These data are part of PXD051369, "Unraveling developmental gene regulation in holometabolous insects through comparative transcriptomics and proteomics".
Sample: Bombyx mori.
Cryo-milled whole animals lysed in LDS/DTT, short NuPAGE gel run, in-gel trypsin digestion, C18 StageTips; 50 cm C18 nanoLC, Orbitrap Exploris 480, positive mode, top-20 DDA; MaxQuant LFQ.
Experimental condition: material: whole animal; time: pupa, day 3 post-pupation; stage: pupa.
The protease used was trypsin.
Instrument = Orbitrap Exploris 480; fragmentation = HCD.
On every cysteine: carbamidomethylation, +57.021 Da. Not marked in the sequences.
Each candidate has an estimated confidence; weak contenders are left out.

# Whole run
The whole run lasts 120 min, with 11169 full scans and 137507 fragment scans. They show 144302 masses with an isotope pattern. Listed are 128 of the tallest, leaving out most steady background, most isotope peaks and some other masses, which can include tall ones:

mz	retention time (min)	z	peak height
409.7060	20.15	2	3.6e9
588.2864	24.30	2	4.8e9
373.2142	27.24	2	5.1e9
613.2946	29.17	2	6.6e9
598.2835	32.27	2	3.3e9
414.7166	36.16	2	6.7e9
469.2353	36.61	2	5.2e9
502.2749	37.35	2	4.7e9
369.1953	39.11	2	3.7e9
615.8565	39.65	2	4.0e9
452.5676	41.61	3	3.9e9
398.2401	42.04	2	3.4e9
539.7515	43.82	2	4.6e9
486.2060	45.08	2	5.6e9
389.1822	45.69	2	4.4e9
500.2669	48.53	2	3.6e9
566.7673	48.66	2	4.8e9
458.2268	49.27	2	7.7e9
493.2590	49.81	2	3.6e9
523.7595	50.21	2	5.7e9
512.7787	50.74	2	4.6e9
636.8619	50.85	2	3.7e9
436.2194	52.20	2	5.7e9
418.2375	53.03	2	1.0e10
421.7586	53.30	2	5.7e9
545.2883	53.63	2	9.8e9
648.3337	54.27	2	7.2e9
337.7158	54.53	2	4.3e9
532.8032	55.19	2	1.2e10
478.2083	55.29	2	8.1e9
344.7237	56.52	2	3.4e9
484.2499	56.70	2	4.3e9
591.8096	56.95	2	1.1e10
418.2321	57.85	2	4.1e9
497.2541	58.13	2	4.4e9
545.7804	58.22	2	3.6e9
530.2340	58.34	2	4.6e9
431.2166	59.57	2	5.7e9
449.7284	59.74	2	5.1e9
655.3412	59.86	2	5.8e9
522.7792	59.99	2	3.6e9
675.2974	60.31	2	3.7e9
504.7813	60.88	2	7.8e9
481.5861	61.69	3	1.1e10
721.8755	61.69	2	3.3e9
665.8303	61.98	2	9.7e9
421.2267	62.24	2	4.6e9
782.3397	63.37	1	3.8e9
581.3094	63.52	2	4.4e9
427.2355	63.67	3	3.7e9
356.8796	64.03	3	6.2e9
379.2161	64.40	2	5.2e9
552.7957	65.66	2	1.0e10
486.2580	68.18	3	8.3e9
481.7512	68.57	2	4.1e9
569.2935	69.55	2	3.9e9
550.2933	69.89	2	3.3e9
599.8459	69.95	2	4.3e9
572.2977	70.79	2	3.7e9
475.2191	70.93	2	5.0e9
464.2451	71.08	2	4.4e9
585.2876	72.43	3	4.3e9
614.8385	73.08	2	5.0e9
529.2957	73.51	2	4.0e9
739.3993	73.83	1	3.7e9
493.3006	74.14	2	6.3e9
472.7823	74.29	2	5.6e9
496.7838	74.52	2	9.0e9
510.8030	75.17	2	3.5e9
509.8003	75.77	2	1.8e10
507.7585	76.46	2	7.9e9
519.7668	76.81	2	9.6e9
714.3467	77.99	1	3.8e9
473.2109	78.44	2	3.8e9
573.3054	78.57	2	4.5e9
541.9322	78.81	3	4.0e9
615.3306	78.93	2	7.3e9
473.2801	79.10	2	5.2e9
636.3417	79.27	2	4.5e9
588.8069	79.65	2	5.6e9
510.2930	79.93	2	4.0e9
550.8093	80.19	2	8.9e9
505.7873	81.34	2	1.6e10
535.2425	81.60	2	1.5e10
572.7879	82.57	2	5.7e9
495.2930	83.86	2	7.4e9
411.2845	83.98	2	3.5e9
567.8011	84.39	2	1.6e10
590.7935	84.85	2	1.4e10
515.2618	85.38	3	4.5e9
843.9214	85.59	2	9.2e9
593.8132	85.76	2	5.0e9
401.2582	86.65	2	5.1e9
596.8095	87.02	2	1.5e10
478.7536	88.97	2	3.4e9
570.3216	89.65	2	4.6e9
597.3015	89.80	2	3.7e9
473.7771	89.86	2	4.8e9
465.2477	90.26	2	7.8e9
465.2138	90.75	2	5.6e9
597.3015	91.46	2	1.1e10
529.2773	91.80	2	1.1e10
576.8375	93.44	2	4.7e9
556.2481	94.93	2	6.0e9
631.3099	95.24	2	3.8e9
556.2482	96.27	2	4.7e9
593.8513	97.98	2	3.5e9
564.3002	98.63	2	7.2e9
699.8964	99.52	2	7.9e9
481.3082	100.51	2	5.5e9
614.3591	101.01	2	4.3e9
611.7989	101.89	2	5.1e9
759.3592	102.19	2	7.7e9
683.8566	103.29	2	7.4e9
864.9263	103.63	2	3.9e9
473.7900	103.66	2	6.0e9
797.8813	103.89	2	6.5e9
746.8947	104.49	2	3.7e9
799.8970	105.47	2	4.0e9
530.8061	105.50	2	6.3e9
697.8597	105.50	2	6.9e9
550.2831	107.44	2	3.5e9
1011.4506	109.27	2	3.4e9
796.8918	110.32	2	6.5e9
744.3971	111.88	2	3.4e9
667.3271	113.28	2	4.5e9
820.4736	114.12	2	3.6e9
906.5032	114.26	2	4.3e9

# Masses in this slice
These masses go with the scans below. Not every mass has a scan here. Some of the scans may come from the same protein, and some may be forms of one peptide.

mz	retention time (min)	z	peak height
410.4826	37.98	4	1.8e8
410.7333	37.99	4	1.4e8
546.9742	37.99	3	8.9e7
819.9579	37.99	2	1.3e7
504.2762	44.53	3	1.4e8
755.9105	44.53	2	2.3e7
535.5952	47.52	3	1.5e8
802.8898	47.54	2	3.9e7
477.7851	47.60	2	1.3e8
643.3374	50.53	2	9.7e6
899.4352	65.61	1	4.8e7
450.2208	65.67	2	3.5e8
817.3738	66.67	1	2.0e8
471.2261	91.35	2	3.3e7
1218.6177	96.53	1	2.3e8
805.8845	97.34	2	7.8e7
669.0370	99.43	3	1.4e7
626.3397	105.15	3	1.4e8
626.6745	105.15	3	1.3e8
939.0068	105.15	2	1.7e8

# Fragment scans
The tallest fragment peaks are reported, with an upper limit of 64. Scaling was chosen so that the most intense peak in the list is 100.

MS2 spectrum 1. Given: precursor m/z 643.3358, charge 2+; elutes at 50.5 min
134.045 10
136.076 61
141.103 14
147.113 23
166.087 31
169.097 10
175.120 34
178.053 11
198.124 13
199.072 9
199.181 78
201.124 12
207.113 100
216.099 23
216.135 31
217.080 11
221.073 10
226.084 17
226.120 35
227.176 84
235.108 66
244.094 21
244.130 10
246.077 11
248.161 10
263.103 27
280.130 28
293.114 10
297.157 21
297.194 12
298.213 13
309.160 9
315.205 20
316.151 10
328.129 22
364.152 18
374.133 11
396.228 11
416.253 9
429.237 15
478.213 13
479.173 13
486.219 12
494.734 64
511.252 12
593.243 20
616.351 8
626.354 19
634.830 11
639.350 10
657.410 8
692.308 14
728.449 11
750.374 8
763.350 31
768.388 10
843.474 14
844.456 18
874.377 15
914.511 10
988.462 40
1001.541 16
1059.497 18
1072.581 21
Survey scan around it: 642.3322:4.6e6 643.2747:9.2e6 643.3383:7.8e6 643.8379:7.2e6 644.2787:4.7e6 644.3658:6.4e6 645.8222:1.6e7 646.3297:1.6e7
Best match: ILAPQAVDKESD
Confidence: firm, 99%
Protein: Myosin heavy chain, muscle (A0A8R2LWM4)
Assigned peaks: 227.176 -> b2, 199.181 -> a2, 494.734 -> y9++, 988.462 -> y9, 763.350 -> y7, 297.157 -> internal APQ, 593.243 -> y5, 1059.497 -> y10, 874.377 -> y8-NH3, 692.308 -> y6, 298.213 -> b3, 478.213 -> y4, 511.252 -> internal PQAVD, 486.219 -> y9-NH3++, 396.228 -> internal PQAV, 634.830 -> p-NH3++, 639.350 -> internal PQAVDK, 134.045 -> y1

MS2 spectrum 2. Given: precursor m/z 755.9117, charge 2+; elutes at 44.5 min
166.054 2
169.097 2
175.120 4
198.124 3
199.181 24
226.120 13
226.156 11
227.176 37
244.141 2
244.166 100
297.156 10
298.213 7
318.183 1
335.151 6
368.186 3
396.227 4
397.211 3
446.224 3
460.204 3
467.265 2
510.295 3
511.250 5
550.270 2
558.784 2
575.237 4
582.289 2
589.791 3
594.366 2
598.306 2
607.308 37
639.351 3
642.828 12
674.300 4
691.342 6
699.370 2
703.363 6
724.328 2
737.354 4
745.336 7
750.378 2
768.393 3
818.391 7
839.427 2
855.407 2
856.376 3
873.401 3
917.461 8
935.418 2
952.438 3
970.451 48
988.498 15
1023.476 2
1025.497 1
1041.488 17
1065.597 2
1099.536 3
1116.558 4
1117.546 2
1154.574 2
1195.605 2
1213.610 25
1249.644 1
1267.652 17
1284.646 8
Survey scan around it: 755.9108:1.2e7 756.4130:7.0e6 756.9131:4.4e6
Relative to scan 1, this peptide measures about 225.15 Da heavier. Shared peaks include scan 1's b2 and b3. Shifted by that mass: that scan's y4 to 703.363 (y6 here), y5 to 818.391 (y7 here), y6 to 917.461 (y8 here), y7 to 988.498 (y9 here), y9 to 1213.610 (y11 here).
Best match: ILAPQAVDKESDPK
Confidence: firm, 99%
Protein: Myosin heavy chain, muscle (A0A8R2LWM4)
Assigned peaks: 244.166 -> y2, 227.176 -> b2, 607.308 -> y11++, 1213.610 -> y11, 199.181 -> a2, 1267.652 -> b12, 988.498 -> y9, 226.120 -> internal PQ, 642.828 -> y12++, 226.156 -> y2-H2O, 297.156 -> internal APQ, 1284.646 -> y12, 917.461 -> y8, 818.391 -> y7, 298.213 -> b3, 703.363 -> y6, 511.250 -> internal PQAVD, 1116.558 -> y10, 396.227 -> internal PQAV, 639.351 -> internal PQAVDK, 1099.536 -> y10-NH3, 198.124 -> internal PQ-CO, 460.204 -> internal DKES, 446.224 -> y4, 169.097 -> internal AP, 1065.597 -> b10, 699.370 -> y13++, 550.270 -> y10-NH3++, 558.784 -> y10++, 1195.605 -> y11-H2O, 598.306 -> y11-H2O++, 594.366 -> b6, 1249.644 -> b12-H2O

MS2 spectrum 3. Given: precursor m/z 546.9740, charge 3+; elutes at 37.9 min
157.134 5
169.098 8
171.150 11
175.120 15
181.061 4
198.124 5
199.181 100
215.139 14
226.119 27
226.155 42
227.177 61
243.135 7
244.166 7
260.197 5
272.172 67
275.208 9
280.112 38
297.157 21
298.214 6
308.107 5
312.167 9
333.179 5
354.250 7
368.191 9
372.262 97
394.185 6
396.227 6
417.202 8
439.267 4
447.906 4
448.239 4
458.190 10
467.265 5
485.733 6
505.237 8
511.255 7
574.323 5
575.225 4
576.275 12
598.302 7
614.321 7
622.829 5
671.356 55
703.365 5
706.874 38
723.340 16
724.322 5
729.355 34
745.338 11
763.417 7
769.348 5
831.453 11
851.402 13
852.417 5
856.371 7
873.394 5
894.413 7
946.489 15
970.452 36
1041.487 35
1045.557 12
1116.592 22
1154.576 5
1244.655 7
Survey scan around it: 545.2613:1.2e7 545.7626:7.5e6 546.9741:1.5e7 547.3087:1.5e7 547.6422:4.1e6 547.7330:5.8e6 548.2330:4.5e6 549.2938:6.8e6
Against scan 2, this peptide measures about 128.09 Da heavier. Shared peaks include that scan's b2 and b3. Moved by the same mass: scan 2's y2 to 372.262 (y3 here), y4 to 574.323 (y5 here), y6 to 831.453 (y7 here), y7 to 946.489 (y8 here), y8 to 1045.557 (y9 here).
Best match: ILAPQAVDKESDPKK
Confidence: firm, 99%
Protein: Myosin heavy chain, muscle (A0A8R2LWM4)
Assigned peaks: 199.181 -> a2, 372.262 -> y3, 227.177 -> b2, 671.356 -> y12++, 226.155 -> internal PK, 706.874 -> y13++, 226.119 -> internal PQ, 1116.592 -> y10, 297.157 -> internal APQ, 946.489 -> y8, 1045.557 -> y9, 831.453 -> y7, 275.208 -> y2, 368.191 -> internal APQA, 169.098 -> internal AP, 354.250 -> y3-H2O, 763.417 -> y14++, 511.255 -> internal PQAVD, 1244.655 -> y11, 614.321 -> y11-NH3++, 298.214 -> b3, 396.227 -> internal PQAV, 703.365 -> y6, 198.124 -> internal PQ-CO, 574.323 -> y5, 622.829 -> y11++, 448.239 -> y12+++ M+1, 447.906 -> y12+++

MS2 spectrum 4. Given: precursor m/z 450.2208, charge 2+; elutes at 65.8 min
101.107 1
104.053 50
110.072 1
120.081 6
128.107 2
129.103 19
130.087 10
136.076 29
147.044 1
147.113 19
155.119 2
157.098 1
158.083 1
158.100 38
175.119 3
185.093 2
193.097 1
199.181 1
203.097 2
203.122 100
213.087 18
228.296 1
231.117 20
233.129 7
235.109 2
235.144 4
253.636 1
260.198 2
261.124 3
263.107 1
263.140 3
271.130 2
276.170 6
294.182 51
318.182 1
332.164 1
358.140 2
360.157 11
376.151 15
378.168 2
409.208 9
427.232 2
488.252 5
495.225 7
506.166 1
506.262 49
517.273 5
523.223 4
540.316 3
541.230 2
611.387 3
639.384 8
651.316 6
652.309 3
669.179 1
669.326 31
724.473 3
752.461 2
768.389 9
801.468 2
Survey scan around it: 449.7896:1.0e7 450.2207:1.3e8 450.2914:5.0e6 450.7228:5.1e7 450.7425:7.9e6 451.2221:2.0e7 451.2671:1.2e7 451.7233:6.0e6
Best match: MVYPDFK
Confidence: firm, 99%
Protein: Myosin heavy chain, muscle (A0A8R2LWM4)
Assigned peaks: 203.122 -> a2, 294.182 -> y2, 104.053 -> imm M, 506.262 -> y4, 669.326 -> y5, 136.076 -> imm Y, 231.117 -> b2, 129.103 -> y1-H2O, 147.113 -> y1, 213.087 -> internal PD, 376.151 -> internal YPD, 360.157 -> internal PDF, 130.087 -> y1-NH3, 409.208 -> y3, 768.389 -> y6, 233.129 -> internal YP-CO, 651.316 -> y5-H2O, 120.081 -> imm F, 276.170 -> y2-H2O, 488.252 -> y4-H2O, 235.144 -> internal VY-CO, 523.223 -> internal YPDF, 261.124 -> internal YP, 263.140 -> internal VY, 185.093 -> internal PD-CO, 101.107 -> imm K, 253.636 -> y4++

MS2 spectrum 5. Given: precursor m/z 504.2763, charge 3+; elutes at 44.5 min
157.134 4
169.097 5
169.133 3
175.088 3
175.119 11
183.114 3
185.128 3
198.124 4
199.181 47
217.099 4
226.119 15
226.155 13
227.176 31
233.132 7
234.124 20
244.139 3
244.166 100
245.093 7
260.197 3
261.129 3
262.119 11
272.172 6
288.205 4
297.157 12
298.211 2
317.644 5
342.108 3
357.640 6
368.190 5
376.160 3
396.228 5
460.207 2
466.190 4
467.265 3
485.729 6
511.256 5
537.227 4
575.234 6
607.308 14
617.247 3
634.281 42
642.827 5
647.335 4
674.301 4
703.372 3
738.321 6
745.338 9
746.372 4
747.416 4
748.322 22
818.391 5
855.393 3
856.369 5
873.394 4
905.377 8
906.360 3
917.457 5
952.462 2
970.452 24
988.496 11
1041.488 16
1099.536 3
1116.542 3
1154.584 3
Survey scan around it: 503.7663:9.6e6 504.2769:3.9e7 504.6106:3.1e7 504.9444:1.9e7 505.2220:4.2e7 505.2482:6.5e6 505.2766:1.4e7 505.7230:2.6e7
The same neutral mass as scan 2, at another charge and at about the same time. Recurring here: scan 2's b3, y2, y6, y7, y8, y9, y11++ and y12++.
Best match: ILAPQAVDKESDPK
Confidence: firm, 99%
Protein: Myosin heavy chain, muscle (A0A8R2LWM4)
Assigned peaks: 244.166 -> y2, 199.181 -> a2, 227.176 -> b2, 607.308 -> y11++, 226.155 -> y2-H2O, 297.157 -> internal APQ, 988.496 -> y9, 818.391 -> y7, 368.190 -> internal APQA, 917.457 -> y8, 642.827 -> y12++, 703.372 -> y6, 1099.536 -> y10-NH3, 298.211 -> b3, 460.207 -> internal DKES
Further peaks fit a co-eluting peptide: NFNPAMCR, 2+, precursor 505.22. Ions: 175.119 -> y1, 262.119 -> b2, 376.160 -> b3, 466.190 -> y3, 537.227 -> y4, 634.281 -> y5, 748.322 -> y6

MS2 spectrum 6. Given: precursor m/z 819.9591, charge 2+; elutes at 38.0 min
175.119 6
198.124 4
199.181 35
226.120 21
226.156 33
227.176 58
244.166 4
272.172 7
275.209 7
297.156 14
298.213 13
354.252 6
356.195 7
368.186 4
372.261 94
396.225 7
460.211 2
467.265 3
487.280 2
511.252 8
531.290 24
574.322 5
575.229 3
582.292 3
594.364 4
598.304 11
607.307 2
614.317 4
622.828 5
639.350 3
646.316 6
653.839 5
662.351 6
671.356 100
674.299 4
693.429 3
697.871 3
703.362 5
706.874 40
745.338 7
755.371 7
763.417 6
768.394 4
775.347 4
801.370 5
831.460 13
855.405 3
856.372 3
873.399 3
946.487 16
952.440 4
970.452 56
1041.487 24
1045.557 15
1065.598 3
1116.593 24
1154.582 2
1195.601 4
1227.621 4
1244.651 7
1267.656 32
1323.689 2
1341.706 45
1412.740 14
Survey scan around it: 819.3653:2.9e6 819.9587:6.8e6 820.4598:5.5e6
Same neutral mass as scan 3, at another charge and at about the same time. The peaks in common include that scan's y8, y9, y10, y11, y11++, y12++, y13++ and y14++.
Best match: ILAPQAVDKESDPKK
Confidence: firm, 99%
Protein: Myosin heavy chain, muscle (A0A8R2LWM4)
Assigned peaks: 671.356 -> y12++, 372.261 -> y3, 227.176 -> b2, 1341.706 -> y12, 706.874 -> y13++, 199.181 -> a2, 226.156 -> internal PK, 1267.656 -> b12, 1116.593 -> y10, 226.120 -> internal PQ, 946.487 -> y8, 1045.557 -> y9, 297.156 -> internal APQ, 1412.740 -> y13, 298.213 -> b3, 831.460 -> y7, 511.252 -> internal PQAVD, 275.209 -> y2, 1244.651 -> y11, 396.225 -> internal PQAV, 354.252 -> y3-H2O, 763.417 -> y14++, 662.351 -> y12-H2O++, 574.322 -> y5, 622.828 -> y11++, 703.362 -> y6, 1227.621 -> y11-NH3, 198.124 -> internal PQ-CO, 614.317 -> y11-NH3++, 594.364 -> b6, 1065.598 -> b10, 697.871 -> y13-H2O++, 639.350 -> internal PQAVDK, 693.429 -> b7, 1323.689 -> y12-H2O

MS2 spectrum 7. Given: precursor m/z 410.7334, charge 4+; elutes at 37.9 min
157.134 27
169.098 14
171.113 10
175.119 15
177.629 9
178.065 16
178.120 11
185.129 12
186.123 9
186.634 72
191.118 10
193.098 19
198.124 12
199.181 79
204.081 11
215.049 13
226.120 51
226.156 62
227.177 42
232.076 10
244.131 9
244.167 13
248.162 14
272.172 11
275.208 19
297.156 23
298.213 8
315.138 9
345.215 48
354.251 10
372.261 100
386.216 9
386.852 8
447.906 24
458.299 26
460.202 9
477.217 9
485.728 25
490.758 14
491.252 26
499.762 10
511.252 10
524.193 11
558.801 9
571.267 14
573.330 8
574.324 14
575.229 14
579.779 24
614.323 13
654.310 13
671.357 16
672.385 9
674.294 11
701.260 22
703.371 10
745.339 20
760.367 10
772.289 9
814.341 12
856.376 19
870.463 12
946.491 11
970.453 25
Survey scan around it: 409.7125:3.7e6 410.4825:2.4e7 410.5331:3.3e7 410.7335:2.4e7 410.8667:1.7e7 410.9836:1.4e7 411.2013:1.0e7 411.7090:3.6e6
Best match: ILAPQAVDKESDPKK isolated at M+1
Confidence: firm, 99%
Protein: Myosin heavy chain, muscle (A0A8R2LWM4)
Assigned peaks: 372.261 -> y3, 199.181 -> a2, 186.634 -> y3++, 227.177 -> b2, 447.906 -> y12+++, 297.156 -> internal APQ, 275.208 -> y2, 671.357 -> y12++, 574.324 -> y5, 614.323 -> y11-NH3++, 178.120 -> y3-NH3++, 946.491 -> y8, 511.252 -> internal PQAVD, 703.371 -> y6, 354.251 -> y3-H2O, 558.801 -> y10++, 298.213 -> b3

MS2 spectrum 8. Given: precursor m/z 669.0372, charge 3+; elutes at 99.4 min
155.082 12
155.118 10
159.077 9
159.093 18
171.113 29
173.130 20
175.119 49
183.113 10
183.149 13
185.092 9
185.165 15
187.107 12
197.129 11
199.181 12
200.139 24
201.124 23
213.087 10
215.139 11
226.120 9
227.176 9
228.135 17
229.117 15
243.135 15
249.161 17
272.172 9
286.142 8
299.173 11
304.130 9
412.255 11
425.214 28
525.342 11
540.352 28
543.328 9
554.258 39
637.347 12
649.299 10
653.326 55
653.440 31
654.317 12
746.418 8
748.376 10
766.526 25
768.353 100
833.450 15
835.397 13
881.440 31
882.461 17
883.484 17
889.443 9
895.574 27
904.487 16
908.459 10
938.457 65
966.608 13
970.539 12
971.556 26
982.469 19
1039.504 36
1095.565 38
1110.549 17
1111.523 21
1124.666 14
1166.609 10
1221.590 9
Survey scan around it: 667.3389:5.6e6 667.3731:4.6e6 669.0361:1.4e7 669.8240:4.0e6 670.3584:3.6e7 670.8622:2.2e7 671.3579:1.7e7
Best match: KIAQVILEATGLDVESYR
Confidence: firm, 99%
Protein: Myosin heavy chain, muscle (A0A8R2LWM4)
Assigned peaks: 768.353 -> y6, 938.457 -> y8, 653.326 -> y5, 175.119 -> y1, 554.258 -> y4, 1039.504 -> y9, 881.440 -> y7, 653.440 -> b6, 171.113 -> internal GL, 425.214 -> y3, 540.352 -> b5, 895.574 -> b8, 766.526 -> b7, 200.139 -> internal QV-CO, 201.124 -> internal LD-CO, 882.461 -> y16++, 1110.549 -> y10, 228.135 -> internal QV, 229.117 -> internal LD, 243.135 -> internal LE, 1124.666 -> b11, 966.608 -> b9, 199.181 -> internal IL-CO, 215.139 -> internal LE-CO, 299.173 -> internal AQV, 412.255 -> internal IAQV, 227.176 -> internal IL, 1221.590 -> y11-H2O, 159.077 -> internal TG, 286.142 -> internal GLD

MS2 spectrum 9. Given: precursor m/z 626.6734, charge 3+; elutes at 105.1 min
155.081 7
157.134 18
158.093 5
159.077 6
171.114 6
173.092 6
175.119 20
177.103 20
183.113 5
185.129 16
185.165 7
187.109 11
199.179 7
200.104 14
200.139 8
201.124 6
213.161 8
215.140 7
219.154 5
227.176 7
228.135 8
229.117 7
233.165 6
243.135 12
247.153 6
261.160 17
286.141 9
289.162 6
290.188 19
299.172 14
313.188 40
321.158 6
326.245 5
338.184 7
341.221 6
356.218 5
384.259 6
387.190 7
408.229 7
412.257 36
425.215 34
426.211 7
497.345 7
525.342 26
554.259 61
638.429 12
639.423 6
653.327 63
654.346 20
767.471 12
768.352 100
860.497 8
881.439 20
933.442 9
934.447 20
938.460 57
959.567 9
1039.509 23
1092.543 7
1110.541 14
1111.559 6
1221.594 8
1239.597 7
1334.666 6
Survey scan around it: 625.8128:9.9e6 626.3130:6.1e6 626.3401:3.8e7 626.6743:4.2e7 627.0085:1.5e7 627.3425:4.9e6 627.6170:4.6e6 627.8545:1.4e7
Best match: IAQVILEATGLDVESYR isolated at M+1
Confidence: firm, 99%
Protein: Myosin heavy chain, muscle (A0A8R2LWM4)
Assigned peaks: 768.352 -> y6, 653.327 -> y5, 554.259 -> y4, 938.460 -> y8, 313.188 -> b3, 412.257 -> b4, 425.215 -> y3, 525.342 -> b5, 1039.509 -> y9, 175.119 -> y1, 881.439 -> y7, 157.134 -> a2, 185.129 -> b2, 200.104 -> internal AQ, 1110.541 -> y10, 299.172 -> internal AQV, 638.429 -> b6, 767.471 -> b7, 243.135 -> internal LE, 286.141 -> internal GLD, 200.139 -> internal QV-CO, 213.161 -> internal VI, 228.135 -> internal QV, 387.190 -> internal TGLD, 227.176 -> internal IL, 1239.597 -> y11, 155.081 -> internal AT-H2O, 199.179 -> internal IL-CO, 1092.543 -> y10-H2O, 338.184 -> y2, 215.140 -> internal LE-CO, 229.117 -> internal LD, 497.345 -> a5, 185.165 -> internal VI-CO, 159.077 -> internal TG, 201.124 -> internal LD-CO, 173.092 -> internal AT, 1334.666 -> y12-H2O, 384.259 -> a4, 171.114 -> internal GL, 321.158 -> y2-NH3, 341.221 -> internal QVI, 158.093 -> y1-NH3, 356.218 -> internal ILE, 326.245 -> internal VIL

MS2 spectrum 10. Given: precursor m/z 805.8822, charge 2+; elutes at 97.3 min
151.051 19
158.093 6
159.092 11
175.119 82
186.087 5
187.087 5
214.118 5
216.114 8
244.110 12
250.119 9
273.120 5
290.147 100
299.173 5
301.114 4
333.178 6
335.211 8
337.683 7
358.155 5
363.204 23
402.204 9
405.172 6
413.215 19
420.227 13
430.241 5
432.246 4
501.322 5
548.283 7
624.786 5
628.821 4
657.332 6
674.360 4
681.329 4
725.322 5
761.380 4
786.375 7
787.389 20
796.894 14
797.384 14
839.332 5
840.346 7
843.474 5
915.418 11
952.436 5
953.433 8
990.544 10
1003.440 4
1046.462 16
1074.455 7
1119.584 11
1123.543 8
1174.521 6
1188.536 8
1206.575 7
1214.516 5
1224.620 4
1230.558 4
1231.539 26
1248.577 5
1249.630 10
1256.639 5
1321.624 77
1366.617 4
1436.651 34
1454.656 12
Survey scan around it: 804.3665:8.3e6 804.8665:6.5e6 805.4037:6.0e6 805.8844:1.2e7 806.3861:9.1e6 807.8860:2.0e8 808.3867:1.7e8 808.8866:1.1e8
Best match: unidentified

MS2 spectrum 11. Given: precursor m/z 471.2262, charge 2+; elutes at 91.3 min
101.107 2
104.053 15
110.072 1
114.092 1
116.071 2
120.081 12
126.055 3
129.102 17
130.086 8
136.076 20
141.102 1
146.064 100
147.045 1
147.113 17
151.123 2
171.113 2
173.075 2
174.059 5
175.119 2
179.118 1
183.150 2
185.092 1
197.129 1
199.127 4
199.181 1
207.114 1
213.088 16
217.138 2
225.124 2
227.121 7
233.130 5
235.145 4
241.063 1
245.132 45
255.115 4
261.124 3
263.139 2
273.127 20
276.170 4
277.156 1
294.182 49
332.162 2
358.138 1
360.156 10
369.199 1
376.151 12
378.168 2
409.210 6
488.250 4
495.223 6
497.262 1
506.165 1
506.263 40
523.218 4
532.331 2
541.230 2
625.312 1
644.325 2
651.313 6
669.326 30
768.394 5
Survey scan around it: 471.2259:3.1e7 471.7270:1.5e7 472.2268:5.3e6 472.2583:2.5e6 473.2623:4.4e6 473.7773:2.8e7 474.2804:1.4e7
Against scan 4, this peptide measures about 42.01 Da heavier. Shared peaks include scan 4's y1, y2, y3, y4, y5 and y6. Shifted by that mass: that scan's b2 to 273.127.
Best match: (ac)-MVYPDFK
Confidence: good, 85%
Protein: Myosin heavy chain, muscle (A0A8R2LWM4)
Assigned peaks: 146.064 -> a1, 294.182 -> y2, 245.132 -> a2, 506.263 -> y4, 669.326 -> y5, 273.127 -> b2, 136.076 -> imm Y, 147.113 -> y1, 129.102 -> y1-H2O, 213.088 -> internal PD, 104.053 -> imm M, 376.151 -> internal YPD, 120.081 -> imm F, 360.156 -> internal PDF, 130.086 -> y1-NH3, 409.210 -> y3, 651.313 -> y5-H2O, 233.130 -> internal YP-CO, 174.059 -> b1, 768.394 -> y6, 276.170 -> y2-H2O, 255.115 -> b2-H2O, 235.145 -> internal VY-CO, 523.218 -> internal YPDF, 488.250 -> y4-H2O, 261.124 -> internal YP, 263.139 -> internal VY, 101.107 -> imm K, 185.092 -> internal PD-CO, 277.156 -> y2-NH3

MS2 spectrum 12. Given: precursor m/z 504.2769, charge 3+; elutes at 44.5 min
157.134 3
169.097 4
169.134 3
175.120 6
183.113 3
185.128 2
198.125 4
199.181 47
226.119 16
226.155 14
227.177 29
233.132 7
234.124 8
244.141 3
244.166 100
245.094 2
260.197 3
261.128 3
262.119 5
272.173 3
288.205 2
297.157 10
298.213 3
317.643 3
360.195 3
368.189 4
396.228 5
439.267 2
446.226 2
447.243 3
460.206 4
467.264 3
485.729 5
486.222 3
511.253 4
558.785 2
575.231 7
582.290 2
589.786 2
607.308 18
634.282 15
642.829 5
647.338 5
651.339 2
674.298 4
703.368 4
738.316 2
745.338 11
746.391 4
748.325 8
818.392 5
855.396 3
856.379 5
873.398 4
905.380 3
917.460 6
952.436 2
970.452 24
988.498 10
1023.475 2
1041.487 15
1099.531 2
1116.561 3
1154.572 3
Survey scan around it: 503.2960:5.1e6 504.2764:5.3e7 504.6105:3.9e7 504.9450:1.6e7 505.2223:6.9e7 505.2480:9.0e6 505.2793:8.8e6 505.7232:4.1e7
Same neutral mass as scan 2, in a different charge state and at about the same time. Shared peaks include scan 2's y6, y7, y8, y9, y10, y10++, y11++ and y12++.
Best match: ILAPQAVDKESDPK
Confidence: firm, 99%
Protein: Myosin heavy chain, muscle (A0A8R2LWM4)
Assigned peaks: 244.166 -> y2, 199.181 -> a2, 227.177 -> b2, 607.308 -> y11++, 226.119 -> internal PQ, 226.155 -> y2-H2O, 297.157 -> internal APQ, 988.498 -> y9, 917.460 -> y8, 642.829 -> y12++, 818.392 -> y7, 396.228 -> internal PQAV, 460.206 -> internal DKES, 511.253 -> internal PQAVD, 703.368 -> y6, 198.125 -> internal PQ-CO, 169.097 -> internal AP, 1116.561 -> y10, 157.134 -> internal LA-CO, 298.213 -> b3, 558.785 -> y10++, 185.128 -> internal LA, 446.226 -> y4, 1099.531 -> y10-NH3

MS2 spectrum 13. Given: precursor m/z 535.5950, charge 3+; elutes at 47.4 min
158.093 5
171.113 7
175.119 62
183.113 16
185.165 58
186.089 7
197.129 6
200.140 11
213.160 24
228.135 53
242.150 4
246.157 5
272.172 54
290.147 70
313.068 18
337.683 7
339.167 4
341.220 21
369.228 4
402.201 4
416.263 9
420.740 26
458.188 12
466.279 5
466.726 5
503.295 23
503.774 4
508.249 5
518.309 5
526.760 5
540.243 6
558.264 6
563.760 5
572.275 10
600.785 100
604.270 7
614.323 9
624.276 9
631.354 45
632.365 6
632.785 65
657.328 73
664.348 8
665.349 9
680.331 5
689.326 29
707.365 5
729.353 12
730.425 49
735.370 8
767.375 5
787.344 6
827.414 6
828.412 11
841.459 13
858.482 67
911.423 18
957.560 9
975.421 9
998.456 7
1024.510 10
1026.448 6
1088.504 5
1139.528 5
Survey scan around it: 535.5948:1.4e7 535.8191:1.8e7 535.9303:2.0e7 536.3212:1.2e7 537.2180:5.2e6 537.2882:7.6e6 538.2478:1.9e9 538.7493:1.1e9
Best match: AGVLGQM(ox)EELRDDR
Confidence: firm, 99%
Protein: Myosin heavy chain, muscle (A0A8R2LWM4)
Assigned peaks: 600.785 -> y10-CH4SO++, 657.328 -> y5-NH3, 290.147 -> y2, 632.785 -> y10++, 175.119 -> y1, 228.135 -> b3, 689.326 -> y11++, 341.220 -> b4, 200.140 -> a3, 572.275 -> y9-CH4SO++, 624.276 -> y10-NH3++, 735.370 -> y13-CH4SO++, 604.270 -> y9++, 337.683 -> y5++, 540.243 -> y8++, 158.093 -> y1-NH3, 767.375 -> y13++, 508.249 -> y8-CH4SO++, 466.726 -> y7++, 402.201 -> y6++
Further peaks fit a co-eluting peptide: IVQVQSGIAR, 2+, precursor 535.82. Ions: 213.160 -> b2, 246.157 -> y2, 416.263 -> y4, 503.295 -> y5, 631.354 -> y6, 730.425 -> y7, 858.482 -> y8

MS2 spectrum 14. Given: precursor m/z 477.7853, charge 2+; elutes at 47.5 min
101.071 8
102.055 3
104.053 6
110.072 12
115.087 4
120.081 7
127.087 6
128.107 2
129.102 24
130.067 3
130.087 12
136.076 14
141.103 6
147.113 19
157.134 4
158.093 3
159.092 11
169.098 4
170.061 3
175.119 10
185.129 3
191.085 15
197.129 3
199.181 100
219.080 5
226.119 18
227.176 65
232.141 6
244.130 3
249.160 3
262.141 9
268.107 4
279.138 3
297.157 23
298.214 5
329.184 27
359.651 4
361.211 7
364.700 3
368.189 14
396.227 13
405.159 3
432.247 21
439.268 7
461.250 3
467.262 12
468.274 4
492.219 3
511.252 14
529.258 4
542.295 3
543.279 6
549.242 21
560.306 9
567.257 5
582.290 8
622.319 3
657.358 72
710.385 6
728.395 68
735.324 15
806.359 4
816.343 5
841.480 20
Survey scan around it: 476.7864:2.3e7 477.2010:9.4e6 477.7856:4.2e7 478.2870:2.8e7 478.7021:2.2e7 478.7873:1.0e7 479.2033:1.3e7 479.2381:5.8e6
Compared with scan 1, the neutral mass is about 331.10 Da lighter. Recurring here: that scan's b2 and b3. Shifted by that mass: scan 1's y4 to 147.113 (y1 here), y5 to 262.141 (y2 here), y6 to 361.211 (y3 here), y7 to 432.247 (y4 here), y9 to 657.358 (y6 here).
Best match: ILAPQAVDK
Confidence: firm, 99%
Protein: Myosin heavy chain, muscle (A0A8R2LWM4)
Assigned peaks: 199.181 -> a2, 657.358 -> y6, 728.395 -> y7, 227.176 -> b2, 329.184 -> y6++, 129.102 -> y1-H2O, 297.157 -> internal APQ, 432.247 -> y4, 841.480 -> y8, 147.113 -> y1, 226.119 -> internal PQ, 511.252 -> internal PQAVD, 396.227 -> internal PQAV, 130.087 -> y1-NH3, 262.141 -> y2, 560.306 -> y5, 101.071 -> imm Q, 361.211 -> y3, 710.385 -> y7-H2O, 543.279 -> y5-NH3, 141.103 -> internal AP-CO, 298.214 -> b3, 169.098 -> internal AP, 157.134 -> internal LA-CO, 185.129 -> internal LA, 364.700 -> y7++, 244.130 -> y2-H2O, 542.295 -> y5-H2O

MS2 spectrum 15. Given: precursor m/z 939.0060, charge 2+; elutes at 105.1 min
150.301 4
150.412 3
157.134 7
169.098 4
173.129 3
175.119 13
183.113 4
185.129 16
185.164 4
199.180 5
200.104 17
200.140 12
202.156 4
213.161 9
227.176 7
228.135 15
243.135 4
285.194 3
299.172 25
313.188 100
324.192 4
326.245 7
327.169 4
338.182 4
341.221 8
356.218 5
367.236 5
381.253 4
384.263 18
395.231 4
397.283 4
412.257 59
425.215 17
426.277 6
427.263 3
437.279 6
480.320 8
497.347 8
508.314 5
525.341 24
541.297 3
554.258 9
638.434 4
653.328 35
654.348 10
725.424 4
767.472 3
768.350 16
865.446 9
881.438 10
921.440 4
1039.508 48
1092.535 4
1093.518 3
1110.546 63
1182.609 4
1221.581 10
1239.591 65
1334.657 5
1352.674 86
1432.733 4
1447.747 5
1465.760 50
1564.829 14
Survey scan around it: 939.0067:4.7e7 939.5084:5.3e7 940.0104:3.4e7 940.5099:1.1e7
Relative to scan 8, this peptide measures about 128.09 Da lighter. The peaks in common include that scan's y1, y3, y4, y5, y6, y7, y9 and y10. Shifted by that mass: that scan's b5 to 412.257 (b4 here), b6 to 525.341 (b5 here), b8 to 767.472 (b7 here).
Best match: IAQVILEATGLDVESYR
Confidence: firm, 99%
Protein: Myosin heavy chain, muscle (A0A8R2LWM4)
Assigned peaks: 313.188 -> b3, 1352.674 -> y12, 1239.591 -> y11, 1110.546 -> y10, 412.257 -> b4, 1465.760 -> y13, 1039.508 -> y9, 653.328 -> y5, 299.172 -> internal AQV, 525.341 -> b5, 384.263 -> a4, 200.104 -> internal AQ, 425.215 -> y3, 768.350 -> y6, 185.129 -> b2, 228.135 -> internal QV, 1564.829 -> y14, 175.119 -> y1, 200.140 -> internal QV-CO, 881.438 -> y7, 1221.581 -> y11-H2O, 554.258 -> y4, 213.161 -> internal VI, 497.347 -> a5, 341.221 -> internal QVI, 326.245 -> internal VIL, 227.176 -> internal IL, 157.134 -> a2, 1447.747 -> y13-H2O, 1334.657 -> y12-H2O, 508.314 -> b5-NH3, 199.180 -> internal IL-CO, 356.218 -> internal ILE, 1092.535 -> y10-H2O, 185.164 -> internal VI-CO, 338.182 -> y2, 243.135 -> internal LE, 921.440 -> y8-NH3, 395.231 -> b4-NH3, 285.194 -> a3, 767.472 -> b7, 1093.518 -> y10-NH3

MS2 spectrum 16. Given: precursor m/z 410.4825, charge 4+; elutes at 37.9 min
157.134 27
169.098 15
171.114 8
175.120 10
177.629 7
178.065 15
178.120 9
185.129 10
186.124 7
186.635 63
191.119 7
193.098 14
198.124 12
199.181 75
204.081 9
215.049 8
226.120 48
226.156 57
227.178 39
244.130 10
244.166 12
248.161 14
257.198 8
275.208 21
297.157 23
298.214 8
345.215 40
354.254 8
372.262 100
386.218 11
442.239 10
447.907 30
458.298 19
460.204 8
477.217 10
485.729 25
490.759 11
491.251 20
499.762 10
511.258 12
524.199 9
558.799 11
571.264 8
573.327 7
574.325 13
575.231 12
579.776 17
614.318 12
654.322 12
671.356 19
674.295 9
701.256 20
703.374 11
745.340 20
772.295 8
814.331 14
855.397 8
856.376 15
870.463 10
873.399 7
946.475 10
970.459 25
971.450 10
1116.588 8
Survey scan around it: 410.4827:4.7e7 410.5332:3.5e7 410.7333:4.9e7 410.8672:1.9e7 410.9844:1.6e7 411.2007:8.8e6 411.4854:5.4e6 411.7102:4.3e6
Same neutral mass as scan 3, in a different charge state and at about the same time. The peaks in common include scan 3's y2, y3, y5, y6, y8, y10, y12++ and y12+++.
Best match: ILAPQAVDKESDPKK
Confidence: firm, 99%
Protein: Myosin heavy chain, muscle (A0A8R2LWM4)
Assigned peaks: 372.262 -> y3, 199.181 -> a2, 186.635 -> y3++, 227.178 -> b2, 447.907 -> y12+++, 297.157 -> internal APQ, 275.208 -> y2, 671.356 -> y12++, 574.325 -> y5, 614.318 -> y11-NH3++, 703.374 -> y6, 558.799 -> y10++, 946.475 -> y8, 178.120 -> y3-NH3++, 298.214 -> b3, 1116.588 -> y10, 460.204 -> internal DKES, 257.198 -> y2-H2O, 354.254 -> y3-H2O

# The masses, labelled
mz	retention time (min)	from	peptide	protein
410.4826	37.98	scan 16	ILAPQAVDKESDPKK	Myosin heavy chain, muscle (A0A8R2LWM4)
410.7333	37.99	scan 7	ILAPQAVDKESDPKK isolated at M+1	Myosin heavy chain, muscle (A0A8R2LWM4)
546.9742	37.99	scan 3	ILAPQAVDKESDPKK	Myosin heavy chain, muscle (A0A8R2LWM4)
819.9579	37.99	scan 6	ILAPQAVDKESDPKK	Myosin heavy chain, muscle (A0A8R2LWM4)
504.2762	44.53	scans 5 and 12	ILAPQAVDKESDPK	Myosin heavy chain, muscle (A0A8R2LWM4)
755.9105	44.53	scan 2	ILAPQAVDKESDPK	Myosin heavy chain, muscle (A0A8R2LWM4)
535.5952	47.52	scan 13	AGVLGQM(ox)EELRDDR	Myosin heavy chain, muscle (A0A8R2LWM4)
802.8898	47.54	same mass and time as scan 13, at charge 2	AGVLGQM(ox)EELRDDR	Myosin heavy chain, muscle (A0A8R2LWM4)
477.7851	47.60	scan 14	ILAPQAVDK	Myosin heavy chain, muscle (A0A8R2LWM4)
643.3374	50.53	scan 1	ILAPQAVDKESD	Myosin heavy chain, muscle (A0A8R2LWM4)
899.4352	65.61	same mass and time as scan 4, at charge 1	MVYPDFK	Myosin heavy chain, muscle (A0A8R2LWM4)
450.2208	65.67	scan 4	MVYPDFK	Myosin heavy chain, muscle (A0A8R2LWM4)
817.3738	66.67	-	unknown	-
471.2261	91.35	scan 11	(ac)-MVYPDFK	Myosin heavy chain, muscle (A0A8R2LWM4)
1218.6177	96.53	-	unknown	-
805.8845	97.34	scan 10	unknown	-
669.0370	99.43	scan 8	KIAQVILEATGLDVESYR	Myosin heavy chain, muscle (A0A8R2LWM4)
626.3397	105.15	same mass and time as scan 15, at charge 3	IAQVILEATGLDVESYR	Myosin heavy chain, muscle (A0A8R2LWM4)
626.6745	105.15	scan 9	IAQVILEATGLDVESYR isolated at M+1	Myosin heavy chain, muscle (A0A8R2LWM4)
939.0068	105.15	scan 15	IAQVILEATGLDVESYR	Myosin heavy chain, muscle (A0A8R2LWM4)

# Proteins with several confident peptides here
- Scans 1, 2, 3, 4, 5, 6, 7, 8, 9, 11, 12, 13, 14, 15 and 16: 8 peptides of Myosin heavy chain, muscle (A0A8R2LWM4). These scans cover residues 718-724, 729-760 and 770-783 of its 1965 residues.